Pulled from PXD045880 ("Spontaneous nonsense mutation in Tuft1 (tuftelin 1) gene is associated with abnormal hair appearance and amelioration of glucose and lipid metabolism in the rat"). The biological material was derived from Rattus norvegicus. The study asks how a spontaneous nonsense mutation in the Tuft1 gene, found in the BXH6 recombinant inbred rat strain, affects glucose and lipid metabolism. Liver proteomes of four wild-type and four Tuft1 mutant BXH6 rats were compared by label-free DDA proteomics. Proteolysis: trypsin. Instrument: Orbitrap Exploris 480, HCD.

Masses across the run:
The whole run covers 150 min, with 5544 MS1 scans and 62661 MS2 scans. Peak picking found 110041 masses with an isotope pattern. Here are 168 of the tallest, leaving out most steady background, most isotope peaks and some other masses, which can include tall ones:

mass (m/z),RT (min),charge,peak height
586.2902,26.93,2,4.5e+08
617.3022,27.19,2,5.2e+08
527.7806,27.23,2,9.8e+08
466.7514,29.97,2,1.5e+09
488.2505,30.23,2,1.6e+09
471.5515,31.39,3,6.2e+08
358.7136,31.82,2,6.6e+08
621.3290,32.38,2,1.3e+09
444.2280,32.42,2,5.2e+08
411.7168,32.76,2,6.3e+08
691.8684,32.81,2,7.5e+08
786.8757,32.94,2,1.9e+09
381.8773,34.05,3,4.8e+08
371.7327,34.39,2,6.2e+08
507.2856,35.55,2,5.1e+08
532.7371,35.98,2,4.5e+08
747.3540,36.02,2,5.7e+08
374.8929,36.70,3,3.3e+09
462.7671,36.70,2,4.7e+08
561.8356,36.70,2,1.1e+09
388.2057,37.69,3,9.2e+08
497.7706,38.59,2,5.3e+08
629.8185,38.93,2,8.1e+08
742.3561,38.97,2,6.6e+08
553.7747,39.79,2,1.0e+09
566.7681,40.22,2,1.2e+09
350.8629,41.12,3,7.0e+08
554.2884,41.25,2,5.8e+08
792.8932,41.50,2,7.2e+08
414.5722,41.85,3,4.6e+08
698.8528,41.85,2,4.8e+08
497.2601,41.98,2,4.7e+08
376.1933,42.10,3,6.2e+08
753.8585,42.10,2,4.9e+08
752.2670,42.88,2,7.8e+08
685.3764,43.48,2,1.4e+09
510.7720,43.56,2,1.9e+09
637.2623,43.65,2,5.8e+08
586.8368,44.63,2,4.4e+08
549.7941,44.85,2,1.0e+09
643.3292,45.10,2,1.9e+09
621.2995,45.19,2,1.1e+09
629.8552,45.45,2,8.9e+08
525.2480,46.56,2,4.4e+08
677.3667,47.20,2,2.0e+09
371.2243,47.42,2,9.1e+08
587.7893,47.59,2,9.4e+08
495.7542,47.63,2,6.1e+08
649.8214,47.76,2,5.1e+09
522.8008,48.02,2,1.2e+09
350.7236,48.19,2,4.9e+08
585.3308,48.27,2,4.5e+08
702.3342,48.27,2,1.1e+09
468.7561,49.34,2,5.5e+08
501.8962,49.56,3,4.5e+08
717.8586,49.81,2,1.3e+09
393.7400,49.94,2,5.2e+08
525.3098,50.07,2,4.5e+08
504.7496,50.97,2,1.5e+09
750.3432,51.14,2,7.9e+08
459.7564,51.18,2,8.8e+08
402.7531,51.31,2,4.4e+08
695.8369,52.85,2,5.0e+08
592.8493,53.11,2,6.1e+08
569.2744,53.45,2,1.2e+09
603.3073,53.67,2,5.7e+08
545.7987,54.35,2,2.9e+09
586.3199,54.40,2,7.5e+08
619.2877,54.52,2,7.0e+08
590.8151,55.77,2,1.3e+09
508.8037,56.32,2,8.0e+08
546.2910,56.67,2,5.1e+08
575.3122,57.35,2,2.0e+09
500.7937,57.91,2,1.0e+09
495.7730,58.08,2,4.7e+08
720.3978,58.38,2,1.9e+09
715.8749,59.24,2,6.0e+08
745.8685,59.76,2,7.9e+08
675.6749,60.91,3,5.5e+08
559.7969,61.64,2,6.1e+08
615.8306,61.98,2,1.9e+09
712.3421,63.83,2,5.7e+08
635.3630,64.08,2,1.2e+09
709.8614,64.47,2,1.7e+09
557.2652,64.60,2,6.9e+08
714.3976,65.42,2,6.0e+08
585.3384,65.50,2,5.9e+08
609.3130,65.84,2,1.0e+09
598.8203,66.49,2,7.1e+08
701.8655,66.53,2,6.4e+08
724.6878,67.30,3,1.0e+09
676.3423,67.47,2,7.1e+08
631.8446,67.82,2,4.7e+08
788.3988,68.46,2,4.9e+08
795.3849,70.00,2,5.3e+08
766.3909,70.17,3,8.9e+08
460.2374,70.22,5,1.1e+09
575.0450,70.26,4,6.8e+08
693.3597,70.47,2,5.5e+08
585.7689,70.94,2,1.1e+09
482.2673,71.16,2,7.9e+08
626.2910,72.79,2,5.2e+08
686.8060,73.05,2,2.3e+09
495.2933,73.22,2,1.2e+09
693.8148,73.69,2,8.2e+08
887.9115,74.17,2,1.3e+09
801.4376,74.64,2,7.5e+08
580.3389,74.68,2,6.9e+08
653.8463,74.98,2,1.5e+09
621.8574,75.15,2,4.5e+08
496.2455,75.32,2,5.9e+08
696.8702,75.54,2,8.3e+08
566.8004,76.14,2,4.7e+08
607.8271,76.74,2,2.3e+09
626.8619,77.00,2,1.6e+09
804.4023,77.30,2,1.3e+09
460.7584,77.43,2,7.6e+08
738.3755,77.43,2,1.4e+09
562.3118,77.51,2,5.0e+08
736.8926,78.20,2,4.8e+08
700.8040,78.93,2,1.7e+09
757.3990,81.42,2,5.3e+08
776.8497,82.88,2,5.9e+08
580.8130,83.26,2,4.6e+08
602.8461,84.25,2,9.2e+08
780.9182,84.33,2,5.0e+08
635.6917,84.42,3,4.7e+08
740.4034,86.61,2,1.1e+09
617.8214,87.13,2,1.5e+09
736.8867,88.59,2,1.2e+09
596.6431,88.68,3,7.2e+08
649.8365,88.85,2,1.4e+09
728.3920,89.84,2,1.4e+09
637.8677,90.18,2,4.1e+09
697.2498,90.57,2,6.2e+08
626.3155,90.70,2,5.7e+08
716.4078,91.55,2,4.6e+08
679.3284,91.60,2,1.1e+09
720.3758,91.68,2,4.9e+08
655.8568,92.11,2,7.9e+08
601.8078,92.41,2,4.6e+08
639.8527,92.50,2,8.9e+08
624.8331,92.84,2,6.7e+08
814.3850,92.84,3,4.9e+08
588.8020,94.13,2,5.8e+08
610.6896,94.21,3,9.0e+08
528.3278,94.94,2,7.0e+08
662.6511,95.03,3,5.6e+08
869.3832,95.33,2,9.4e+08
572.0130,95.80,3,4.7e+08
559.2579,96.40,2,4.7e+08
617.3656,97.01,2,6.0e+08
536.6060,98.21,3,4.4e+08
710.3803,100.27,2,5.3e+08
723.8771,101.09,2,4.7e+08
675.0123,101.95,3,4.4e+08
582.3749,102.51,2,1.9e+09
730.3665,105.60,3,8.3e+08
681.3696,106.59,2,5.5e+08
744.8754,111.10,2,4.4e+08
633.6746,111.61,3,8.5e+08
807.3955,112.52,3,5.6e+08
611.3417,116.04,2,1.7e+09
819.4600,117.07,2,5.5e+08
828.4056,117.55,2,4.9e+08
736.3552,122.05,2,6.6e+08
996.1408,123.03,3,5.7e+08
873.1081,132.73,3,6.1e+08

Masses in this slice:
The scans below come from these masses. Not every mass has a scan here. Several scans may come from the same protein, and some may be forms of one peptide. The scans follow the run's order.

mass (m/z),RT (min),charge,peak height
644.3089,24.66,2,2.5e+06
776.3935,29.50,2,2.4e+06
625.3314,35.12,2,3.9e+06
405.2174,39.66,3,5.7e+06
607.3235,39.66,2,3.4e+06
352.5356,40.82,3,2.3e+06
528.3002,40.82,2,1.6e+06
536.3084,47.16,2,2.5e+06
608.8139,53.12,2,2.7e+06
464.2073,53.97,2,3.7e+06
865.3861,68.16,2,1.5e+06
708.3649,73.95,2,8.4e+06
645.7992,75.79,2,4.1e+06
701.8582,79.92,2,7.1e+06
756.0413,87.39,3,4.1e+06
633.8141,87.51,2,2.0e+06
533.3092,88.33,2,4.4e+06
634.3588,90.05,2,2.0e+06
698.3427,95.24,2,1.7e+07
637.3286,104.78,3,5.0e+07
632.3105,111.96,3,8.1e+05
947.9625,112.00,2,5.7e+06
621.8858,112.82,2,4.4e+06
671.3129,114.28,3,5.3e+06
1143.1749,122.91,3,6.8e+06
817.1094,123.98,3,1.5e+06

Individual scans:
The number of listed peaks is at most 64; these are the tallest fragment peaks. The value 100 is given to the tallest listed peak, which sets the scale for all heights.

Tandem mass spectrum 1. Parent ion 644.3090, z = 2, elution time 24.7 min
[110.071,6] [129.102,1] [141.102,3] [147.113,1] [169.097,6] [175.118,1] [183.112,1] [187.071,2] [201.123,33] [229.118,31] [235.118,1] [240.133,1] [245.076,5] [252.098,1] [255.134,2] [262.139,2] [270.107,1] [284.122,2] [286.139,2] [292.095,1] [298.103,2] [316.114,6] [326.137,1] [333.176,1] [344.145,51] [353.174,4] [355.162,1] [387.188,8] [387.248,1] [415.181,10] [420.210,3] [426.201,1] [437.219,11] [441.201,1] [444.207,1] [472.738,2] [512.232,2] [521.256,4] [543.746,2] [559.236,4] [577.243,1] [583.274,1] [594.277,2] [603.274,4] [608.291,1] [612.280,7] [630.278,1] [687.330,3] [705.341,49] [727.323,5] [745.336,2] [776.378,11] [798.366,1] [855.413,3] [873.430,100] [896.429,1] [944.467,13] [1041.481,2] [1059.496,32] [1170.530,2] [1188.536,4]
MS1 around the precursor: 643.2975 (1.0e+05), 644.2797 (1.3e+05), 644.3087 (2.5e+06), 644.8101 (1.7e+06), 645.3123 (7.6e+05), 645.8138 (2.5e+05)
Likeliest peptide: VEDAPAPSTSADK
Reliability: confident
What each peak is:
- y1-H2O, 129.102
- internal AP-CO, 141.102
- y1, 147.113
- internal AP, 169.097
- internal DA, 187.071
- a2, 201.123
- b2, 229.118
- internal APA, 240.133
- internal ED, 245.076
- y2, 262.139
- internal DAP, 284.122
- internal PST, 286.139
- internal EDA-H2O, 298.103
- internal EDA, 316.114
- b3-H2O, 326.137
- y3, 333.176
- b3, 344.145
- y7^2+, 353.174
- internal DAPA, 355.162
- a4, 387.188
- b4, 415.181
- y4, 420.210
- y9^2+, 437.219
- internal PSTSA, 444.207
- y10^2+, 472.738
- b5, 512.232
- y5, 521.256
- internal PSTSAD, 559.236
- b6, 583.274
- y6, 608.291
- y7-H2O, 687.330
- y7, 705.341
- y8, 776.378
- y9-H2O, 855.413
- y9, 873.430
- y10, 944.467
- y11-H2O, 1041.481
- y11, 1059.496
- y12-H2O, 1170.530
- y12, 1188.536

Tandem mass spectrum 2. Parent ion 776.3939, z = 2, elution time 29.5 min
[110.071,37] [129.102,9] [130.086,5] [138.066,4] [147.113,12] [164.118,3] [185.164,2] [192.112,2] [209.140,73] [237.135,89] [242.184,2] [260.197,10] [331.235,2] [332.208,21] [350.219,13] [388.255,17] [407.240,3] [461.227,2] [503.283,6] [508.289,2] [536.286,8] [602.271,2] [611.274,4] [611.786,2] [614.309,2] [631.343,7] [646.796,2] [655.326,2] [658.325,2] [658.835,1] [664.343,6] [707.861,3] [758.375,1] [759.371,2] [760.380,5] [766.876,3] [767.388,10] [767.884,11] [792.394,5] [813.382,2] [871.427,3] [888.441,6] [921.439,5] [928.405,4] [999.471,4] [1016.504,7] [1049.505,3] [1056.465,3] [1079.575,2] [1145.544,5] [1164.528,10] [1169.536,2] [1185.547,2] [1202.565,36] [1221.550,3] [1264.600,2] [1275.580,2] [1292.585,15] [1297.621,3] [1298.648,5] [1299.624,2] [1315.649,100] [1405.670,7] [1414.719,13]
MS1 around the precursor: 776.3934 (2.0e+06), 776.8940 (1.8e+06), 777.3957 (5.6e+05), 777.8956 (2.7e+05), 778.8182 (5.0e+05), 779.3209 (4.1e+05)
Likeliest peptide: HVLGEQQEQDGALK
Reliability: confident
What each peak is:
- imm(H), 110.071
- y1-H2O, 129.102
- y1-NH3, 130.086
- y1, 147.113
- a2, 209.140
- b2, 237.135
- y2-H2O, 242.184
- y2, 260.197
- y3, 331.235
- b3-H2O, 332.208
- b3, 350.219
- y4, 388.255
- b4, 407.240
- b8^2+, 461.227
- y5, 503.283
- a5, 508.289
- b5, 536.286
- b11-H2O^2+, 602.271
- b11^2+, 611.274
- y6-NH3, 614.309
- y6, 631.343
- b12^2+, 646.796
- y12^2+, 658.325
- b6, 664.343
- y13^2+, 707.861
- y7, 760.380
- prec-H2O^2+, 767.388
- prec-NH3^2+, 767.884
- b7, 792.394
- y8, 888.441
- b8, 921.439
- y9-NH3, 999.471
- y9, 1016.504
- b9, 1049.505
- y10, 1145.544
- b10, 1164.528
- y11-NH3, 1185.547
- y11, 1202.565
- b11, 1221.550
- a12, 1264.600
- b12, 1292.585
- y12, 1315.649
- b13, 1405.670
- y13, 1414.719

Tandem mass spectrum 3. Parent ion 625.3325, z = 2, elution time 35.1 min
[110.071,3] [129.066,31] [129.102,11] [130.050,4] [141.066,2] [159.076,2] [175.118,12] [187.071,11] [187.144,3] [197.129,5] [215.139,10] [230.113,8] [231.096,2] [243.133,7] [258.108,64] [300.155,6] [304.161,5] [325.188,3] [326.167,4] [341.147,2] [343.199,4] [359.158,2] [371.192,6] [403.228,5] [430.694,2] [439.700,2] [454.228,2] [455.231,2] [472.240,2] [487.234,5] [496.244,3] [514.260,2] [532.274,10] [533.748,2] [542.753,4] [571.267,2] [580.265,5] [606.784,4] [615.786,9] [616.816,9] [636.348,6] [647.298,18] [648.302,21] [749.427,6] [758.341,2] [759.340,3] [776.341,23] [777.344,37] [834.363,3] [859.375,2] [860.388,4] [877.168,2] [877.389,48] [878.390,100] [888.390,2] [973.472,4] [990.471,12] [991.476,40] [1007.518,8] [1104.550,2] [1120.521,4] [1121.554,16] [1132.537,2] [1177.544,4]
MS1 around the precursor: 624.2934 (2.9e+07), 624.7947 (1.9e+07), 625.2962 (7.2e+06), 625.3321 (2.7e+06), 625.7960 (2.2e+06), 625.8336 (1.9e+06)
Likeliest peptide: KNEELGQLYR
Reliability: probable
What each peak is:
- y1, 175.118
- prec-NH3^2+, 616.816
- y5, 636.348
- y6, 749.427
- y8, 1007.518
- y9, 1121.554

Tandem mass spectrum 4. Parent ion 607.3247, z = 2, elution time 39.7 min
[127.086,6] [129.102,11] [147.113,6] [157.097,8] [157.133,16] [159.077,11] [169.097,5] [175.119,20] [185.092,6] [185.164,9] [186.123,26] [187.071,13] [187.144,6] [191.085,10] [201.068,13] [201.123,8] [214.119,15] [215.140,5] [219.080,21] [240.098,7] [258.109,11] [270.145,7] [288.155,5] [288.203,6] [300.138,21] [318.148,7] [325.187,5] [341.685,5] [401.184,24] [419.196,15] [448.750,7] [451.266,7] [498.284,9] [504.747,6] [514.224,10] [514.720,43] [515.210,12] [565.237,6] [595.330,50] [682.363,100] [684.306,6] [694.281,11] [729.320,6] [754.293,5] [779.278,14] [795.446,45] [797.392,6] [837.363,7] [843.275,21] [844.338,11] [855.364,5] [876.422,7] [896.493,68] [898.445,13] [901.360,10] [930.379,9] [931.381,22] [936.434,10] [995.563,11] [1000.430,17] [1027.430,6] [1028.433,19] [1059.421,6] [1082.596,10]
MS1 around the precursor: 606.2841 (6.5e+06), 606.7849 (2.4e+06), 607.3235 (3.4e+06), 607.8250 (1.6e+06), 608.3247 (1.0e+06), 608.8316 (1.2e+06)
Likeliest peptide: MSVTISPVSHR
Reliability: confident
What each peak is:
- internal SP-CO, 157.097
- y1, 175.119
- internal SP, 185.092
- internal TI-CO, 187.144
- a2, 191.085
- b2-H2O, 201.068
- internal VT, 201.123
- internal TI, 215.140
- b2, 219.080
- internal SVT-H2O, 270.145
- internal SVT, 288.155
- b3-H2O, 300.138
- b3, 318.148
- y6^2+, 341.685
- b4-H2O, 401.184
- b4, 419.196
- y8^2+, 448.750
- y5, 595.330
- y6, 682.363
- y7, 795.446
- y8, 896.493
- y9, 995.563
- y10, 1082.596
Likely also present: EGALC[Methylthio]EENM[Oxidation]R (2+, m/z 607.24): b2 187.071, b3 258.109, y4 565.237, y5 694.281, y6 843.275

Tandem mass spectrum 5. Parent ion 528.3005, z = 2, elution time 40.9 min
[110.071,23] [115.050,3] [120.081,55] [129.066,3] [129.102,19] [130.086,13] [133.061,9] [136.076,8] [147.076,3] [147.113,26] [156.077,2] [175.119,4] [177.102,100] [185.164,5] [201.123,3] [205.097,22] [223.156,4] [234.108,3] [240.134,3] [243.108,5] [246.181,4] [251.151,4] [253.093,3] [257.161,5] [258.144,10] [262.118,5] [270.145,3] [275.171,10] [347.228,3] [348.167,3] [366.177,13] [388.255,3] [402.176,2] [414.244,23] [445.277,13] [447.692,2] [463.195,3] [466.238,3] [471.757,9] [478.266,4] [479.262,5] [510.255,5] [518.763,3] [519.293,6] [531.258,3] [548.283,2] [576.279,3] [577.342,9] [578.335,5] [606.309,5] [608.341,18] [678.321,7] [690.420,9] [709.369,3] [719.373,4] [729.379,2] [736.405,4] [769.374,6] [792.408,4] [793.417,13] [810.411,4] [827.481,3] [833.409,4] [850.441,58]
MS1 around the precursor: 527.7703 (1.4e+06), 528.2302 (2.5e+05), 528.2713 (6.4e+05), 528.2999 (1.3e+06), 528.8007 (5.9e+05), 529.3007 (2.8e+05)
Likeliest peptide: LDHIVMTVK
Reliability: confident
What each peak is:
- imm(H), 110.071
- y1-H2O, 129.102
- y1-NH3, 130.086
- y1, 147.113
- a2, 201.123
- b4^2+, 240.134
- y2, 246.181
- y3, 347.228
- b3-H2O, 348.167
- b3, 366.177
- y7^2+, 414.244
- y8^2+, 471.757
- y4, 478.266
- b4, 479.262
- prec-H2O^2+, 519.293
- y5, 577.342
- b5, 578.335
- y6, 690.420
- b6, 709.369
- b7-H2O, 792.408
- b7, 810.411
- y7, 827.481
Likely also present: GFGGQYGIQK (2+, m/z 527.77): b2 205.097, b3 262.118, y2 275.171, y3 388.255, y4 445.277, y5 608.341, y7 793.417, y8 850.441

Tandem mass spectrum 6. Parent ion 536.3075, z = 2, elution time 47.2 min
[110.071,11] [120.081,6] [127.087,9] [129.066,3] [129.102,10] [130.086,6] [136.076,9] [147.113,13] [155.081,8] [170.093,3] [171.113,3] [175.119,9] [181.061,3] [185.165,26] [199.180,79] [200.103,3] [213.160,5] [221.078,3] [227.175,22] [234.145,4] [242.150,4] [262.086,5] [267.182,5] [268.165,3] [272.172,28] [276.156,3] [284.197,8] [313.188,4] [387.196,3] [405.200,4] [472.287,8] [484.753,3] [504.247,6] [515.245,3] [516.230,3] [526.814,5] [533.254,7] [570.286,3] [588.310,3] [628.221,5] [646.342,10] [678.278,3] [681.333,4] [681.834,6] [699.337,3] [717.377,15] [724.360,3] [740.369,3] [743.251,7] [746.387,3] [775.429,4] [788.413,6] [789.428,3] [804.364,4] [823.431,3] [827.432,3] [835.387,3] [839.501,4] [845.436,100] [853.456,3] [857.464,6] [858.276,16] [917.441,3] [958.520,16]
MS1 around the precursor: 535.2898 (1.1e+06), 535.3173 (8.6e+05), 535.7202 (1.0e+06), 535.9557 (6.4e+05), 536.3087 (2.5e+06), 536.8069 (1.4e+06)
Likeliest peptide: LLGAALQEEK
Reliability: confident
What each peak is:
- internal GA, 129.066
- y1-H2O, 129.102
- y1-NH3, 130.086
- y1, 147.113
- internal LG, 171.113
- a2, 199.180
- internal GAA, 200.103
- b2, 227.175
- internal LQ, 242.150
- y2, 276.156
- b3, 284.197
- internal ALQ, 313.188
- y3, 405.200
- y4-H2O, 515.245
- y4-NH3, 516.230
- y4, 533.254
- y5, 646.342
- y6, 717.377
- y7, 788.413
- y8-H2O, 827.432
- y8, 845.436
- y9, 958.520

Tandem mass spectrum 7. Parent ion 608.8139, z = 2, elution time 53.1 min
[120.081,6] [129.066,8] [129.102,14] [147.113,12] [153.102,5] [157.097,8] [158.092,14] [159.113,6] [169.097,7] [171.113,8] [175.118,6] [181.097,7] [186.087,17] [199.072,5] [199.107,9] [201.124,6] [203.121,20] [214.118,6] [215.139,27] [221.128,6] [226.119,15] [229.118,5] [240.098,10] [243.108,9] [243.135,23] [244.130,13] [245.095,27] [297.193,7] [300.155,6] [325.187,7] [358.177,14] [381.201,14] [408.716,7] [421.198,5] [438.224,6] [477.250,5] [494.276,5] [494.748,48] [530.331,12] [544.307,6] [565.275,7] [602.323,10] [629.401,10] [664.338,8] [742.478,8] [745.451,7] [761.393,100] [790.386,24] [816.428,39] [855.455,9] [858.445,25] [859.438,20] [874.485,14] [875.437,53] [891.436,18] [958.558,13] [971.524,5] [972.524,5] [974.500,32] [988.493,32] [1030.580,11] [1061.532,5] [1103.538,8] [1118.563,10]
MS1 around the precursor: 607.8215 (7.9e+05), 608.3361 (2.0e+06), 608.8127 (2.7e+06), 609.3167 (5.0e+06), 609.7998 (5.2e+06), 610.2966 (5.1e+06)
Likeliest peptide: IEGTPLEAMQK
Reliability: confident
What each peak is:
- y1-H2O, 129.102
- y1, 147.113
- a2, 215.139
- b2, 243.135
- b3, 300.155
- y7^2+, 408.716
- y4, 477.250
- y7, 816.428
- y9, 974.500
- y10, 1103.538

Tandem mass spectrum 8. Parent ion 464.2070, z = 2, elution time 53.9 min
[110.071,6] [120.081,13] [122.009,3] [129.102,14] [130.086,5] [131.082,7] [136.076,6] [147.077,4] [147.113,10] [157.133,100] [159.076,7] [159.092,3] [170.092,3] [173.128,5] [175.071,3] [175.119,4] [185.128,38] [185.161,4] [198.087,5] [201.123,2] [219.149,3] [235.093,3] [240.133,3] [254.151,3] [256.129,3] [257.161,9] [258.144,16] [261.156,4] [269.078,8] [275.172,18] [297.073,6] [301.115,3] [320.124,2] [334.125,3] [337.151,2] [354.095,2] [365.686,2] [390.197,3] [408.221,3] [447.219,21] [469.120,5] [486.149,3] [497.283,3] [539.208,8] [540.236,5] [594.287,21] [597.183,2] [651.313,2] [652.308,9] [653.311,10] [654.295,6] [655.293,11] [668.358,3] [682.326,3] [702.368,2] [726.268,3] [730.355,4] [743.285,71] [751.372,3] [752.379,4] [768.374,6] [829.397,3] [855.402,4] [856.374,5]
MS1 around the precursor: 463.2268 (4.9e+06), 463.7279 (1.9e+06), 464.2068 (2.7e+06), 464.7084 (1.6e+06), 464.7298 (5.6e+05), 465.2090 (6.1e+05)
Likeliest peptide: ALC[Methylthio]FGDQK
Reliability: confident
What each peak is:
- imm(F), 120.081
- y1-H2O, 129.102
- y1-NH3, 130.086
- y1, 147.113
- a2, 157.133
- b2, 185.128
- y2-H2O, 257.161
- y2-NH3, 258.144
- internal C[Methylthio]F-CO, 269.078
- y2, 275.172
- internal C[Methylthio]F, 297.073
- internal GDQ, 301.115
- internal FGD, 320.124
- b3, 334.125
- internal C[Methylthio]FG, 354.095
- y3, 390.197
- y4, 447.219
- internal C[Methylthio]FGD, 469.120
- y5, 594.287
- y6, 743.285
- y7, 856.374

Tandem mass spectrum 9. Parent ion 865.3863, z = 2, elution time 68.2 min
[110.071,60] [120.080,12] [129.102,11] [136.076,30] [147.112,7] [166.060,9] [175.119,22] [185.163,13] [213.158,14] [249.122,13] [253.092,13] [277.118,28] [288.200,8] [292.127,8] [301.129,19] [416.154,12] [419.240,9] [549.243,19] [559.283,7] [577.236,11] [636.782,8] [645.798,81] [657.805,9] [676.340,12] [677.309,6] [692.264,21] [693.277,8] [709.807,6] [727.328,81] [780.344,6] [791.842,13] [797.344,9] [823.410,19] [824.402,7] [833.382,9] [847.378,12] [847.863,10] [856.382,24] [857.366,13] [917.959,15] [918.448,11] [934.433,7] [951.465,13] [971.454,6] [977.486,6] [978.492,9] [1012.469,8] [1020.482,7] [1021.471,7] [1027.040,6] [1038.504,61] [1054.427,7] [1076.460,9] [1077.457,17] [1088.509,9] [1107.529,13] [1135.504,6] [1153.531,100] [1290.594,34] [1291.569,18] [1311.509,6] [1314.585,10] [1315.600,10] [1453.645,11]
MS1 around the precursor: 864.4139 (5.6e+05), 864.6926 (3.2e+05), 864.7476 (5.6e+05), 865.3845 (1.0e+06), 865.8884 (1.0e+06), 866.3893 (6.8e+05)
Likeliest peptide: FEYHDSQFQEMLR
Reliability: confident
What each peak is:
- imm(H), 110.071
- imm(F), 120.080
- imm(Y), 136.076
- y1, 175.119
- a2, 249.122
- internal HD, 253.092
- b2, 277.118
- y2, 288.200
- internal YH, 301.129
- internal YHD, 416.154
- y3, 419.240
- a4, 549.243
- b4, 577.236
- y10-H2O^2+, 636.782
- y10^2+, 645.798
- y5, 676.340
- b5, 692.264
- y11^2+, 727.328
- y12^2+, 791.842
- y6, 823.410
- prec-H2O^2+, 856.382
- y7-NH3, 934.433
- y7, 951.465
- y8-H2O, 1020.482
- y8-NH3, 1021.471
- y8, 1038.504
- b8, 1054.427
- y9-H2O, 1135.504
- y9, 1153.531
- y10, 1290.594
- b10, 1311.509
- y11, 1453.645

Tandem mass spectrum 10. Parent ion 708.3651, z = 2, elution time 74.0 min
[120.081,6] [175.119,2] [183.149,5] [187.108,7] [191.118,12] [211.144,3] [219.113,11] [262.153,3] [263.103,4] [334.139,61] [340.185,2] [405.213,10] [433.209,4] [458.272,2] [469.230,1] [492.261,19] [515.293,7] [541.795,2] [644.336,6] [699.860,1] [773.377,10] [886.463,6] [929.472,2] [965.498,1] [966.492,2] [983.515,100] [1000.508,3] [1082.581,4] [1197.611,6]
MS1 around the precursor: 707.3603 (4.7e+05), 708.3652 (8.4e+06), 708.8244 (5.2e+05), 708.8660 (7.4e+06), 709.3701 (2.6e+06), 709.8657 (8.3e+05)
Likeliest peptide: AFDVPIEEGPVSR
Reliability: confident
What each peak is:
- imm(F), 120.081
- y1, 175.119
- internal PI-CO, 183.149
- internal VS, 187.108
- a2, 191.118
- internal PI, 211.144
- b2, 219.113
- y2, 262.153
- internal FD, 263.103
- b3, 334.139
- internal PIE, 340.185
- a4, 405.213
- b4, 433.209
- y4, 458.272
- internal PIEE, 469.230
- y9^2+, 492.261
- y5, 515.293
- y10^2+, 541.795
- y6, 644.336
- y7, 773.377
- y8, 886.463
- y9-H2O, 965.498
- y9-NH3, 966.492
- y9, 983.515
- y10, 1082.581
- y11, 1197.611

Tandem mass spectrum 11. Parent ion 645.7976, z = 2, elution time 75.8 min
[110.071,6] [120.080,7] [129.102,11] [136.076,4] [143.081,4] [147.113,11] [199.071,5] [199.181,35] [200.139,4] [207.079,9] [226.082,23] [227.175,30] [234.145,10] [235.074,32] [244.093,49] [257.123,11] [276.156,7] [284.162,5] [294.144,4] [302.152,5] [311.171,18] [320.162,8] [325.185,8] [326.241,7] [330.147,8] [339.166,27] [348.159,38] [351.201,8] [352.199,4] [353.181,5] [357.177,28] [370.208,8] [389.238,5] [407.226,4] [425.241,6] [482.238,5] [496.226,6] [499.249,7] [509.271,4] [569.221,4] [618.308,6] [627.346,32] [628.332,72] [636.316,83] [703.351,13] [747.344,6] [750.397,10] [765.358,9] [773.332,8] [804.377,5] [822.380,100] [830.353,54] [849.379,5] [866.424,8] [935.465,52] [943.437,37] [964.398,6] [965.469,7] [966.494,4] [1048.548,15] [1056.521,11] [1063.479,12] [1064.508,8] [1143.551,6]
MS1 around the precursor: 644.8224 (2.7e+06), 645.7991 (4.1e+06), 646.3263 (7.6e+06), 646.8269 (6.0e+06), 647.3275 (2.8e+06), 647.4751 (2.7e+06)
Likeliest peptide: M[Oxidation]SLLGGGYC[Methylthio]ISK
Reliability: confident
What each peak is:
- y1-H2O, 129.102
- imm(Y), 136.076
- y1, 147.113
- a2, 207.079
- y2, 234.145
- b2, 235.074
- b3-CH4SO, 284.162
- a3, 320.162
- b3-H2O, 330.147
- b3, 348.159
- y4, 496.226
- y7, 773.332
- y8, 830.353
- y9, 943.437
- y10, 1056.521
- y11, 1143.551

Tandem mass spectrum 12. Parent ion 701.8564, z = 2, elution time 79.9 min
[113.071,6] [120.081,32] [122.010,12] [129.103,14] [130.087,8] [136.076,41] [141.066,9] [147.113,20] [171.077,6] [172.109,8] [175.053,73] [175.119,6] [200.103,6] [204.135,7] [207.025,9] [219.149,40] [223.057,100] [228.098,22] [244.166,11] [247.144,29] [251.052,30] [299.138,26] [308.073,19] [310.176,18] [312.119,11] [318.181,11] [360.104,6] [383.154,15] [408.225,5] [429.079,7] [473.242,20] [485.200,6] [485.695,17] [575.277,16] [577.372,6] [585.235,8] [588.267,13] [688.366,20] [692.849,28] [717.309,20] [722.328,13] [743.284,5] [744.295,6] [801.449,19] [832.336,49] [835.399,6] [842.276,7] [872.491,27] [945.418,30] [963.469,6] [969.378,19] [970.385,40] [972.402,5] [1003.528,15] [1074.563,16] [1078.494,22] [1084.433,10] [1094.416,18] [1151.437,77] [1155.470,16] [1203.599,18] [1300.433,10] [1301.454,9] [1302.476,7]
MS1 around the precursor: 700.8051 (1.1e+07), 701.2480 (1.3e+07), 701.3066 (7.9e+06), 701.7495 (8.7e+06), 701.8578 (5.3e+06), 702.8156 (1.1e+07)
Likeliest peptide: QAEAMALLAEAER
Reliability: confident
What each peak is:
- a2, 172.109
- y1, 175.119
- b2, 200.103
- b3-NH3, 312.119
- b4-NH3, 383.154
- y5, 575.277
- b6-NH3, 585.235
- y6, 688.366
- prec-H2O^2+, 692.849
- y7, 801.449
- y8, 872.491
- y9, 1003.528
- y10, 1074.563
- y11, 1203.599
Likely also present: TC[Methylthio]GC[Methylthio]LDEDYYK (2+, m/z 701.25): y1 147.113, b2 251.052, b3 308.073, y2 310.176, y3 473.242, y4 588.267, y5 717.309, y6 832.336, y7 945.418, y8 1094.416, y9 1151.437, y10 1300.433

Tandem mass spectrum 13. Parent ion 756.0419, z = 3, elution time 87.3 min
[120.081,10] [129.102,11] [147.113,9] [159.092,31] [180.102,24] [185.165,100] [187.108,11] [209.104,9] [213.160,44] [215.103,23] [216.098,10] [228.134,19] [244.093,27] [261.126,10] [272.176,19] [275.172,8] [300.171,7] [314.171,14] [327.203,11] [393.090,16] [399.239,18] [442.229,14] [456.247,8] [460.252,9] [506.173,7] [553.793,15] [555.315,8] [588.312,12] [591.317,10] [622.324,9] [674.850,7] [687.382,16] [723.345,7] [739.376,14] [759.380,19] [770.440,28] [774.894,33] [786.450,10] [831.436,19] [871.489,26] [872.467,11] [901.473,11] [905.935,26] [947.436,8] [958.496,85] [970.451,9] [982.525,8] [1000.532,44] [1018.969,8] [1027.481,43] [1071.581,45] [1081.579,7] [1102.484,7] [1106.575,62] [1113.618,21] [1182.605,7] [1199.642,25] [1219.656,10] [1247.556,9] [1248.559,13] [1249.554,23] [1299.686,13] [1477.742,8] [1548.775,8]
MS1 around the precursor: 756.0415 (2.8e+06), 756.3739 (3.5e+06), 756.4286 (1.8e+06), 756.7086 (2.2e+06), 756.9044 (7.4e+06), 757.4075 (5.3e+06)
Likeliest peptide: LVNEC[Methylthio]LAEELPHIHAFEQK
Reliability: confident
What each peak is:
- imm(F), 120.081
- y1-H2O, 129.102
- y1, 147.113
- a2, 185.165
- internal HA, 209.104
- b2, 213.160
- internal NE-CO, 216.098
- internal NE, 244.093
- y2, 275.172
- b3, 327.203
- internal NEC[Methylthio], 393.090
- b4, 456.247
- internal NEC[Methylthio]L, 506.173
- y9^2+, 553.793
- y5, 622.324
- y11^2+, 674.850
- y12^2+, 739.376
- y6, 759.380
- y13^2+, 774.894
- y14^2+, 831.436
- y7, 872.467
- y15^2+, 905.935
- y16^2+, 970.451
- y17-NH3^2+, 1018.969
- y17^2+, 1027.481
- y9, 1106.575
- y10, 1219.656
- y12, 1477.742
- y13, 1548.775
Likely also present: DVVQLGDVVQGVER (2+, m/z 756.91): b2 215.103, b3 314.171, b4 442.229, y4 460.252, b5 555.315, y5 588.312, y6 687.382, y7 786.450, y8 901.473, y9 958.496, y10 1071.581, y11 1199.642

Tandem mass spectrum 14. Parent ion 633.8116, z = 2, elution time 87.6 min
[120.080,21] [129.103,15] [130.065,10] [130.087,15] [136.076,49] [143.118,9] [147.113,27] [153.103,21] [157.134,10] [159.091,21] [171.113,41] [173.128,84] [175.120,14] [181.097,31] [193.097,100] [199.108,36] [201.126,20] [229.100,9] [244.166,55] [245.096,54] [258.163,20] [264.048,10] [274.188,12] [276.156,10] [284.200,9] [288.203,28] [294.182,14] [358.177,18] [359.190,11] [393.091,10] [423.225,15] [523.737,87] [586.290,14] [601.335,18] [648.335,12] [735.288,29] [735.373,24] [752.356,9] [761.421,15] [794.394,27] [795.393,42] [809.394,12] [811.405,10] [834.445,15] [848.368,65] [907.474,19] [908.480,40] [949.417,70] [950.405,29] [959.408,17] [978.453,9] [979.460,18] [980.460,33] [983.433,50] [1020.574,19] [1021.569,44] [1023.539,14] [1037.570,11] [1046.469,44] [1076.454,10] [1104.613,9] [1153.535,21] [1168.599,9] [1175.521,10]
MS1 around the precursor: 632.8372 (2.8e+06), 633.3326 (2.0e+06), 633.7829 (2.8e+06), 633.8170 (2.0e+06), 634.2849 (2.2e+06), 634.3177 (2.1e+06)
Likeliest peptide: LGIC[Methylthio]VTQFDPK
Reliability: probable
What each peak is:
- imm(F), 120.080
- y1-H2O, 129.103
- y1-NH3, 130.087
- a2, 143.118
- y1, 147.113
- b2-H2O, 153.103
- b2, 171.113
- y2, 244.166
- b3, 284.200
- y3, 359.190
- y6, 735.373
- y7, 834.445
- y8, 983.433
- y10, 1153.535

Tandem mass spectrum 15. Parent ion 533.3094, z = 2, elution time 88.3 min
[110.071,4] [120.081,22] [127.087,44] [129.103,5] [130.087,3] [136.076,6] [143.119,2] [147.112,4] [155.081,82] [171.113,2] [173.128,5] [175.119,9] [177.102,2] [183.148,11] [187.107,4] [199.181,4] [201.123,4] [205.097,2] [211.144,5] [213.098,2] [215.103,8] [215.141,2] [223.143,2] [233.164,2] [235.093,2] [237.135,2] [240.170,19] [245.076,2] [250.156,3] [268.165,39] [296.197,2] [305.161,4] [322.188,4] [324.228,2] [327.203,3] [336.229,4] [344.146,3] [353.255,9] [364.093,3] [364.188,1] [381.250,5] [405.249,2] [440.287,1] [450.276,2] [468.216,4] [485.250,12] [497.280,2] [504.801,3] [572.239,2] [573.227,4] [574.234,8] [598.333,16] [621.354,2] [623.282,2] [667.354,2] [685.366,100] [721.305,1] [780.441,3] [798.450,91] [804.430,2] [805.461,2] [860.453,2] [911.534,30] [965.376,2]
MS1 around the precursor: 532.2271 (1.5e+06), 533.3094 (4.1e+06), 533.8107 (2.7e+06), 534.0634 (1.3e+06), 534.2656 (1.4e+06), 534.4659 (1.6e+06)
Likeliest peptide: GPILSIYFR
Reliability: confident
What each peak is:
- imm(F), 120.081
- a2, 127.087
- imm(Y), 136.076
- b2, 155.081
- internal LS-CO, 173.128
- y1, 175.119
- internal PI-CO, 183.148
- internal LS, 201.123
- internal PI, 211.144
- a3, 240.170
- b3-H2O, 250.156
- b3, 268.165
- y2-NH3, 305.161
- y2, 322.188
- internal PIL, 324.228
- a4, 353.255
- internal SIY, 364.188
- b4, 381.250
- y3, 485.250
- y8^2+, 504.801
- y4, 598.333
- y5-H2O, 667.354
- y5, 685.366
- y6-H2O, 780.441
- y6, 798.450
- y7, 911.534

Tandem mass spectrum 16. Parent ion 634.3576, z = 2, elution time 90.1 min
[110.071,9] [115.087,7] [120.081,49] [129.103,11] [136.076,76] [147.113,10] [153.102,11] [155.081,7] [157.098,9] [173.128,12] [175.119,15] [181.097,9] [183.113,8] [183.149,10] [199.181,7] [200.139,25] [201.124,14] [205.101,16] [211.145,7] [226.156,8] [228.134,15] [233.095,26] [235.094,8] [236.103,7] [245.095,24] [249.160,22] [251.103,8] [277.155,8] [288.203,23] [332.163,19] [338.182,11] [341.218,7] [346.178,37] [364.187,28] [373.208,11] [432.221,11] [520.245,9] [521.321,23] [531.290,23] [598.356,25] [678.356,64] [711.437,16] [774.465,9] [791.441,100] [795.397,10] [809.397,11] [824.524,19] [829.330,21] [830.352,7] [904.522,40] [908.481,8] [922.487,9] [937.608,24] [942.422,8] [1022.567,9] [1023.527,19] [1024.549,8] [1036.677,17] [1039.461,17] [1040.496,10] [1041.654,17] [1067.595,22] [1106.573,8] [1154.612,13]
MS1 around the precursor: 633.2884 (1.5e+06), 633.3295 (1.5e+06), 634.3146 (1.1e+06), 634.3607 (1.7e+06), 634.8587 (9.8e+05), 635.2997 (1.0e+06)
Likeliest peptide: LSYILFVQER
Reliability: confident
What each peak is:
- imm(F), 120.081
- imm(Y), 136.076
- a2, 173.128
- y1, 175.119
- b2-H2O, 183.113
- internal VQ-CO, 200.139
- b2, 201.124
- internal VQ, 228.134
- internal YI-CO, 249.160
- internal SY, 251.103
- internal YI, 277.155
- b3-H2O, 346.178
- b3, 364.187
- y3, 432.221
- y4, 531.290
- y5, 678.356
- y6, 791.441
- y7, 904.522
- y8, 1067.595
- y9, 1154.612

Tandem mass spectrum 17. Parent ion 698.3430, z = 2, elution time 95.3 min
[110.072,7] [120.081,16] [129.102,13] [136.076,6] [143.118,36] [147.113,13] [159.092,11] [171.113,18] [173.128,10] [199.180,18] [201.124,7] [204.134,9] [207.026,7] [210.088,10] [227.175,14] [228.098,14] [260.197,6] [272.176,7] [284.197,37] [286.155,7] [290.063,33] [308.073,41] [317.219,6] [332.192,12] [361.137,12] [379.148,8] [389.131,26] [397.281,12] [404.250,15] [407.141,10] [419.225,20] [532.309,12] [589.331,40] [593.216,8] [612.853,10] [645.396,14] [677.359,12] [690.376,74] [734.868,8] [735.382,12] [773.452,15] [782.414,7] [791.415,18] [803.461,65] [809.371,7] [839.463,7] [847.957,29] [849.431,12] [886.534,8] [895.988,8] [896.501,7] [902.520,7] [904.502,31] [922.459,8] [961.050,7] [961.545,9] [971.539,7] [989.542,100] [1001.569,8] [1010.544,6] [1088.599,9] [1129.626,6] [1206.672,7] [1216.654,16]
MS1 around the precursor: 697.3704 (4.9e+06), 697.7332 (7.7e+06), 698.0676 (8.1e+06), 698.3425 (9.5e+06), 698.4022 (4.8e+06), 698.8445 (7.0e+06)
Likeliest peptide: GC[Methylthio]TVWLTGLSGAGK
Reliability: confident
What each peak is:
- y1-H2O, 129.102
- y1, 147.113
- imm(W), 159.092
- internal TV-CO, 173.128
- internal TV, 201.124
- y2, 204.134
- b2, 207.026
- internal VW, 286.155
- b3-H2O, 290.063
- b3, 308.073
- y4, 332.192
- a4, 379.148
- b4-H2O, 389.131
- b4, 407.141
- y5, 419.225
- y6, 532.309
- y7, 589.331
- b5, 593.216
- y8, 690.376
- y9, 803.461
- y10-H2O, 971.539
- y10, 989.542
Likely also present: GLILLIDHSQDIQLQSGLK (3+, m/z 697.73): b2 171.113, y2 260.197, b3 284.197, y3 317.219, b4 397.281, y4 404.250, y6 645.396, y7 773.452, y8 886.534, y9 1001.569, y10 1129.626, y11 1216.654

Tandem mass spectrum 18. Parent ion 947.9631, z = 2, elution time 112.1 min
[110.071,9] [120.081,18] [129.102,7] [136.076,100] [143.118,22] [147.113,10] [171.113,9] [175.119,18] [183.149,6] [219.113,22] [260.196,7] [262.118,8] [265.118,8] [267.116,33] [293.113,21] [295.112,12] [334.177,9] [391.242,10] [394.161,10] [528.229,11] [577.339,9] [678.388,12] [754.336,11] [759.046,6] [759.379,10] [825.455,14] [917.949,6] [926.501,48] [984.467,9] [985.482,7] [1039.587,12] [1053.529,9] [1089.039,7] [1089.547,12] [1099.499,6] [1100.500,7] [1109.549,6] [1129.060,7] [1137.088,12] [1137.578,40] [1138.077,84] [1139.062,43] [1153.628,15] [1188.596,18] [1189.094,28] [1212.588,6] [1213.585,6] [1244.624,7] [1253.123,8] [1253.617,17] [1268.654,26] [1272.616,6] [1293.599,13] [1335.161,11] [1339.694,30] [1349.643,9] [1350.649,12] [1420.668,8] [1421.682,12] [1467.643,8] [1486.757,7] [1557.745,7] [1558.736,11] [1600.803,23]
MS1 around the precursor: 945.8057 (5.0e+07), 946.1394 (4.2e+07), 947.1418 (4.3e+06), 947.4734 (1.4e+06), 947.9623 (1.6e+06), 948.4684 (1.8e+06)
Likeliest peptide: YMGGFADNITFTSVMLK
Reliability: confident
What each peak is:
- imm(F), 120.081
- y1-H2O, 129.102
- imm(Y), 136.076
- y1, 147.113
- y2, 260.196
- internal GGF, 262.118
- a2, 267.116
- b2, 295.112
- y3, 391.242
- y5, 577.339
- y6, 678.388
- y7, 825.455
- y8, 926.501
- y9, 1039.587
- y10, 1153.628
- y11, 1268.654
- y12, 1339.694
- y13, 1486.757
- y15, 1600.803

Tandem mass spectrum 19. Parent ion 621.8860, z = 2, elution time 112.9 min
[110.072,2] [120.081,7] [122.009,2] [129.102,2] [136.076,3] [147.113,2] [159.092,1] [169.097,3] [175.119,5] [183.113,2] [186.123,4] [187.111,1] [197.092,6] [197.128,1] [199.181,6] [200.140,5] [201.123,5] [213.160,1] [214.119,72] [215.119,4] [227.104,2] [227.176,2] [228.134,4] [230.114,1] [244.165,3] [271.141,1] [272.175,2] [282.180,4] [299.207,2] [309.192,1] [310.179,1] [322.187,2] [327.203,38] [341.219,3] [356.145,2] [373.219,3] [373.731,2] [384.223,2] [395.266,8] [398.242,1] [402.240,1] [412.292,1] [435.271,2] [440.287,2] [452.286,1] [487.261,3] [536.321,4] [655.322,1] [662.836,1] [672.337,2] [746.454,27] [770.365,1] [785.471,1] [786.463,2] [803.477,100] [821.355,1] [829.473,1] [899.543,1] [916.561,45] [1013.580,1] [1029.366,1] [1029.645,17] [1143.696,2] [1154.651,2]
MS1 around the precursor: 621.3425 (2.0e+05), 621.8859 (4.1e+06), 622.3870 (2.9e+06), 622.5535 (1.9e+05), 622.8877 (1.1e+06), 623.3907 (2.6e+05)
Likeliest peptide: VNLIGPLTLFR
Reliability: confident
What each peak is:
- imm(F), 120.081
- y1, 175.119
- a2, 186.123
- b2-NH3, 197.092
- internal LI-CO, 199.181
- internal NL-CO, 200.140
- b2, 214.119
- b2 isotope, 215.119
- internal LI, 227.176
- internal NL, 228.134
- a3, 299.207
- b3-H2O, 309.192
- b3-NH3, 310.179
- y2, 322.187
- b3, 327.203
- internal NLI, 341.219
- y6^2+, 373.731
- internal NLIG, 398.242
- y7^2+, 402.240
- a4, 412.292
- y3, 435.271
- b4, 440.287
- y4, 536.321
- y6, 746.454
- y7-H2O, 785.471
- y7, 803.477
- y8-NH3, 899.543
- y8, 916.561
- y9, 1029.645
- y10, 1143.696

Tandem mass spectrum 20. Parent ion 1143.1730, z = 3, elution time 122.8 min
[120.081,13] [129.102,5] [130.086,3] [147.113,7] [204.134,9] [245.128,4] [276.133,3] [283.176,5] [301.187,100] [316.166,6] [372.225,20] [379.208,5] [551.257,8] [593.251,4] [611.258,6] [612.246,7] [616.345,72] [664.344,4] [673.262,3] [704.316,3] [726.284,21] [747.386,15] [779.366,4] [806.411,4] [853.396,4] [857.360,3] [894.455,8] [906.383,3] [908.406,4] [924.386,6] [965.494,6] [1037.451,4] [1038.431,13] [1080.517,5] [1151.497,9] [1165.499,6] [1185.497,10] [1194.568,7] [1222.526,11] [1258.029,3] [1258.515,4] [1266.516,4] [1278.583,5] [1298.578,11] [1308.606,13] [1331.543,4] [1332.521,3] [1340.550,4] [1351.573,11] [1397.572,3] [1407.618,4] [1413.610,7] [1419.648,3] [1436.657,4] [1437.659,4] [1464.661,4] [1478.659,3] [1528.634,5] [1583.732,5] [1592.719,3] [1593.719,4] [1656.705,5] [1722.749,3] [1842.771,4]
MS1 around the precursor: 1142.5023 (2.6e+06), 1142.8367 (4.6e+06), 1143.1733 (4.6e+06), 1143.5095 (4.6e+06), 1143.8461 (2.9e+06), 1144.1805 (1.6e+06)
Likeliest peptide: KADYQTVDDEIEANIEEIEANEEDIGDGFR
Reliability: probable
What each peak is:
- imm(F), 120.081
- y5^2+, 276.133
- y3, 379.208
- y5, 551.257
- y6, 664.344
- b12^2+, 704.316
- y7, 779.366
- b7, 806.411
- b15^2+, 853.396
- y8, 908.406
- y9, 1037.451
- y10, 1151.497
- b10, 1165.499
- y11, 1222.526
- b11, 1278.583
- y12, 1351.573
- b12, 1407.618
- y13, 1464.661
- b13, 1478.659
- b14, 1592.719
- y14, 1593.719
- y15, 1722.749

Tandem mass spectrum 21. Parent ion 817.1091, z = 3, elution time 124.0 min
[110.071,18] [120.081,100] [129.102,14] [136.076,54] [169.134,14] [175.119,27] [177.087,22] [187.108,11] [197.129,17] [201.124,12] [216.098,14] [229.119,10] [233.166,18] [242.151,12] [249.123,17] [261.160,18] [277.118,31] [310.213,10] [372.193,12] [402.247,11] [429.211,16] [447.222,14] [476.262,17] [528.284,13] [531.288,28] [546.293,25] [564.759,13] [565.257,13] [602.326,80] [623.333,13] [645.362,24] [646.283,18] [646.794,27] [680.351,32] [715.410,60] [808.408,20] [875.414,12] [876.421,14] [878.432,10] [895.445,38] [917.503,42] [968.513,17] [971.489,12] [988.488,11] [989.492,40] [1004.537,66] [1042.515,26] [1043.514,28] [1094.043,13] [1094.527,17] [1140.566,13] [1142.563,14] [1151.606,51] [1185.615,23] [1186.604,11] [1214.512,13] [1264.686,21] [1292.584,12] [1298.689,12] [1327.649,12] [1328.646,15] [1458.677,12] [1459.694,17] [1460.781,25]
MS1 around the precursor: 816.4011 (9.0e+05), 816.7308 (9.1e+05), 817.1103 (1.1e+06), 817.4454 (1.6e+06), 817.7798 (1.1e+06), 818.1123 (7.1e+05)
Likeliest peptide: EFIGVVSQEPVLFSTTIAENIR
Reliability: confident
What each peak is:
- imm(F), 120.081
- internal PV-CO, 169.134
- y1, 175.119
- internal VS, 187.108
- internal PV, 197.129
- internal SQ, 216.098
- internal FI-CO, 233.166
- a2, 249.123
- internal FI, 261.160
- b2, 277.118
- internal PVL, 310.213
- b3-H2O, 372.193
- y3, 402.247
- b4-H2O, 429.211
- b4, 447.222
- b5-H2O, 528.284
- y4, 531.288
- b5, 546.293
- y5, 602.326
- b6, 645.362
- y6, 715.410
- y8, 917.503
- b9-H2O, 971.489
- b9, 989.492
- y9, 1004.537
- y10, 1151.606
- b11, 1185.615
- y11, 1264.686
- b12, 1298.689

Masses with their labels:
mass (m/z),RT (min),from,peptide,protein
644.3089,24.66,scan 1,VEDAPAPSTSADK,Nasp
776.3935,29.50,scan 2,HVLGEQQEQDGALK,Ahsp
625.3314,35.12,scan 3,KNEELGQLYR,Pnpo
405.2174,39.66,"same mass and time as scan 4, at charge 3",MSVTISPVSHR,Cyp2j3
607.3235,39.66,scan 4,MSVTISPVSHR,Cyp2j3
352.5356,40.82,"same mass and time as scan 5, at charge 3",LDHIVMTVK,Glod5
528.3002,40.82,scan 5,LDHIVMTVK,Glod5
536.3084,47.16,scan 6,LLGAALQEEK,Mocs3
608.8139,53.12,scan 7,IEGTPLEAMQK,Ndufb3
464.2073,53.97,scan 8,ALC[Methylthio]FGDQK,Glod5
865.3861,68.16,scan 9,FEYHDSQFQEMLR,Cyp2j3
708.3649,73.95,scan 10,AFDVPIEEGPVSR,Glod5
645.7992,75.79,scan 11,M[Oxidation]SLLGGGYC[Methylthio]ISK,Rdh7
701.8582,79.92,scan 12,QAEAMALLAEAER,Napa
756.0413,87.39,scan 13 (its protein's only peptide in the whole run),LVNEC[Methylthio]LAEELPHIHAFEQK,Bola2 (rests on one peptide)
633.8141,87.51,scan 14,LGIC[Methylthio]VTQFDPK,Eefsec
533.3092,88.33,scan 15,GPILSIYFR,Glod5
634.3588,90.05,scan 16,LSYILFVQER,Gpam
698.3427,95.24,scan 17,GC[Methylthio]TVWLTGLSGAGK,Papss2
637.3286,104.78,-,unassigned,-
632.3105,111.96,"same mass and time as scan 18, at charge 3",YMGGFADNITFTSVMLK,Ndufb3
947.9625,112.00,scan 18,YMGGFADNITFTSVMLK,Ndufb3
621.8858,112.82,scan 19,VNLIGPLTLFR,Abcb4
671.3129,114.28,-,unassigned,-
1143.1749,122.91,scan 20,KADYQTVDDEIEANIEEIEANEEDIGDGFR,Capn2
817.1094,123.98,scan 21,EFIGVVSQEPVLFSTTIAENIR,Abcb4

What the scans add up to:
- Scans 4 and 9: 2 peptides of Cytochrome P450 2J3 (Cyp2j3, P51590). These scans cover residues 201-213 and 485-495 of its 502 residues.
- Scans 5, 8, 10 and 15: 4 peptides of Glyoxalase domain-containing protein 5 (Glod5, A6KP59). These scans cover residues 26-34, 60-67, 108-120 and 125-133 of its 148 residues.
- Scans 7 and 18: 2 peptides of NADH dehydrogenase [ubiquinone] 1 beta subcomplex subunit 3 (Ndufb3, A0A8I5Y9A4). These scans cover residues 34-44 and 63-79 of its 107 residues.
- Scans 19 and 21: 2 peptides of Phosphatidylcholine translocator ABCB4 (Abcb4, Q08201). These scans cover residues 34-44 and 467-488 of its 1278 residues.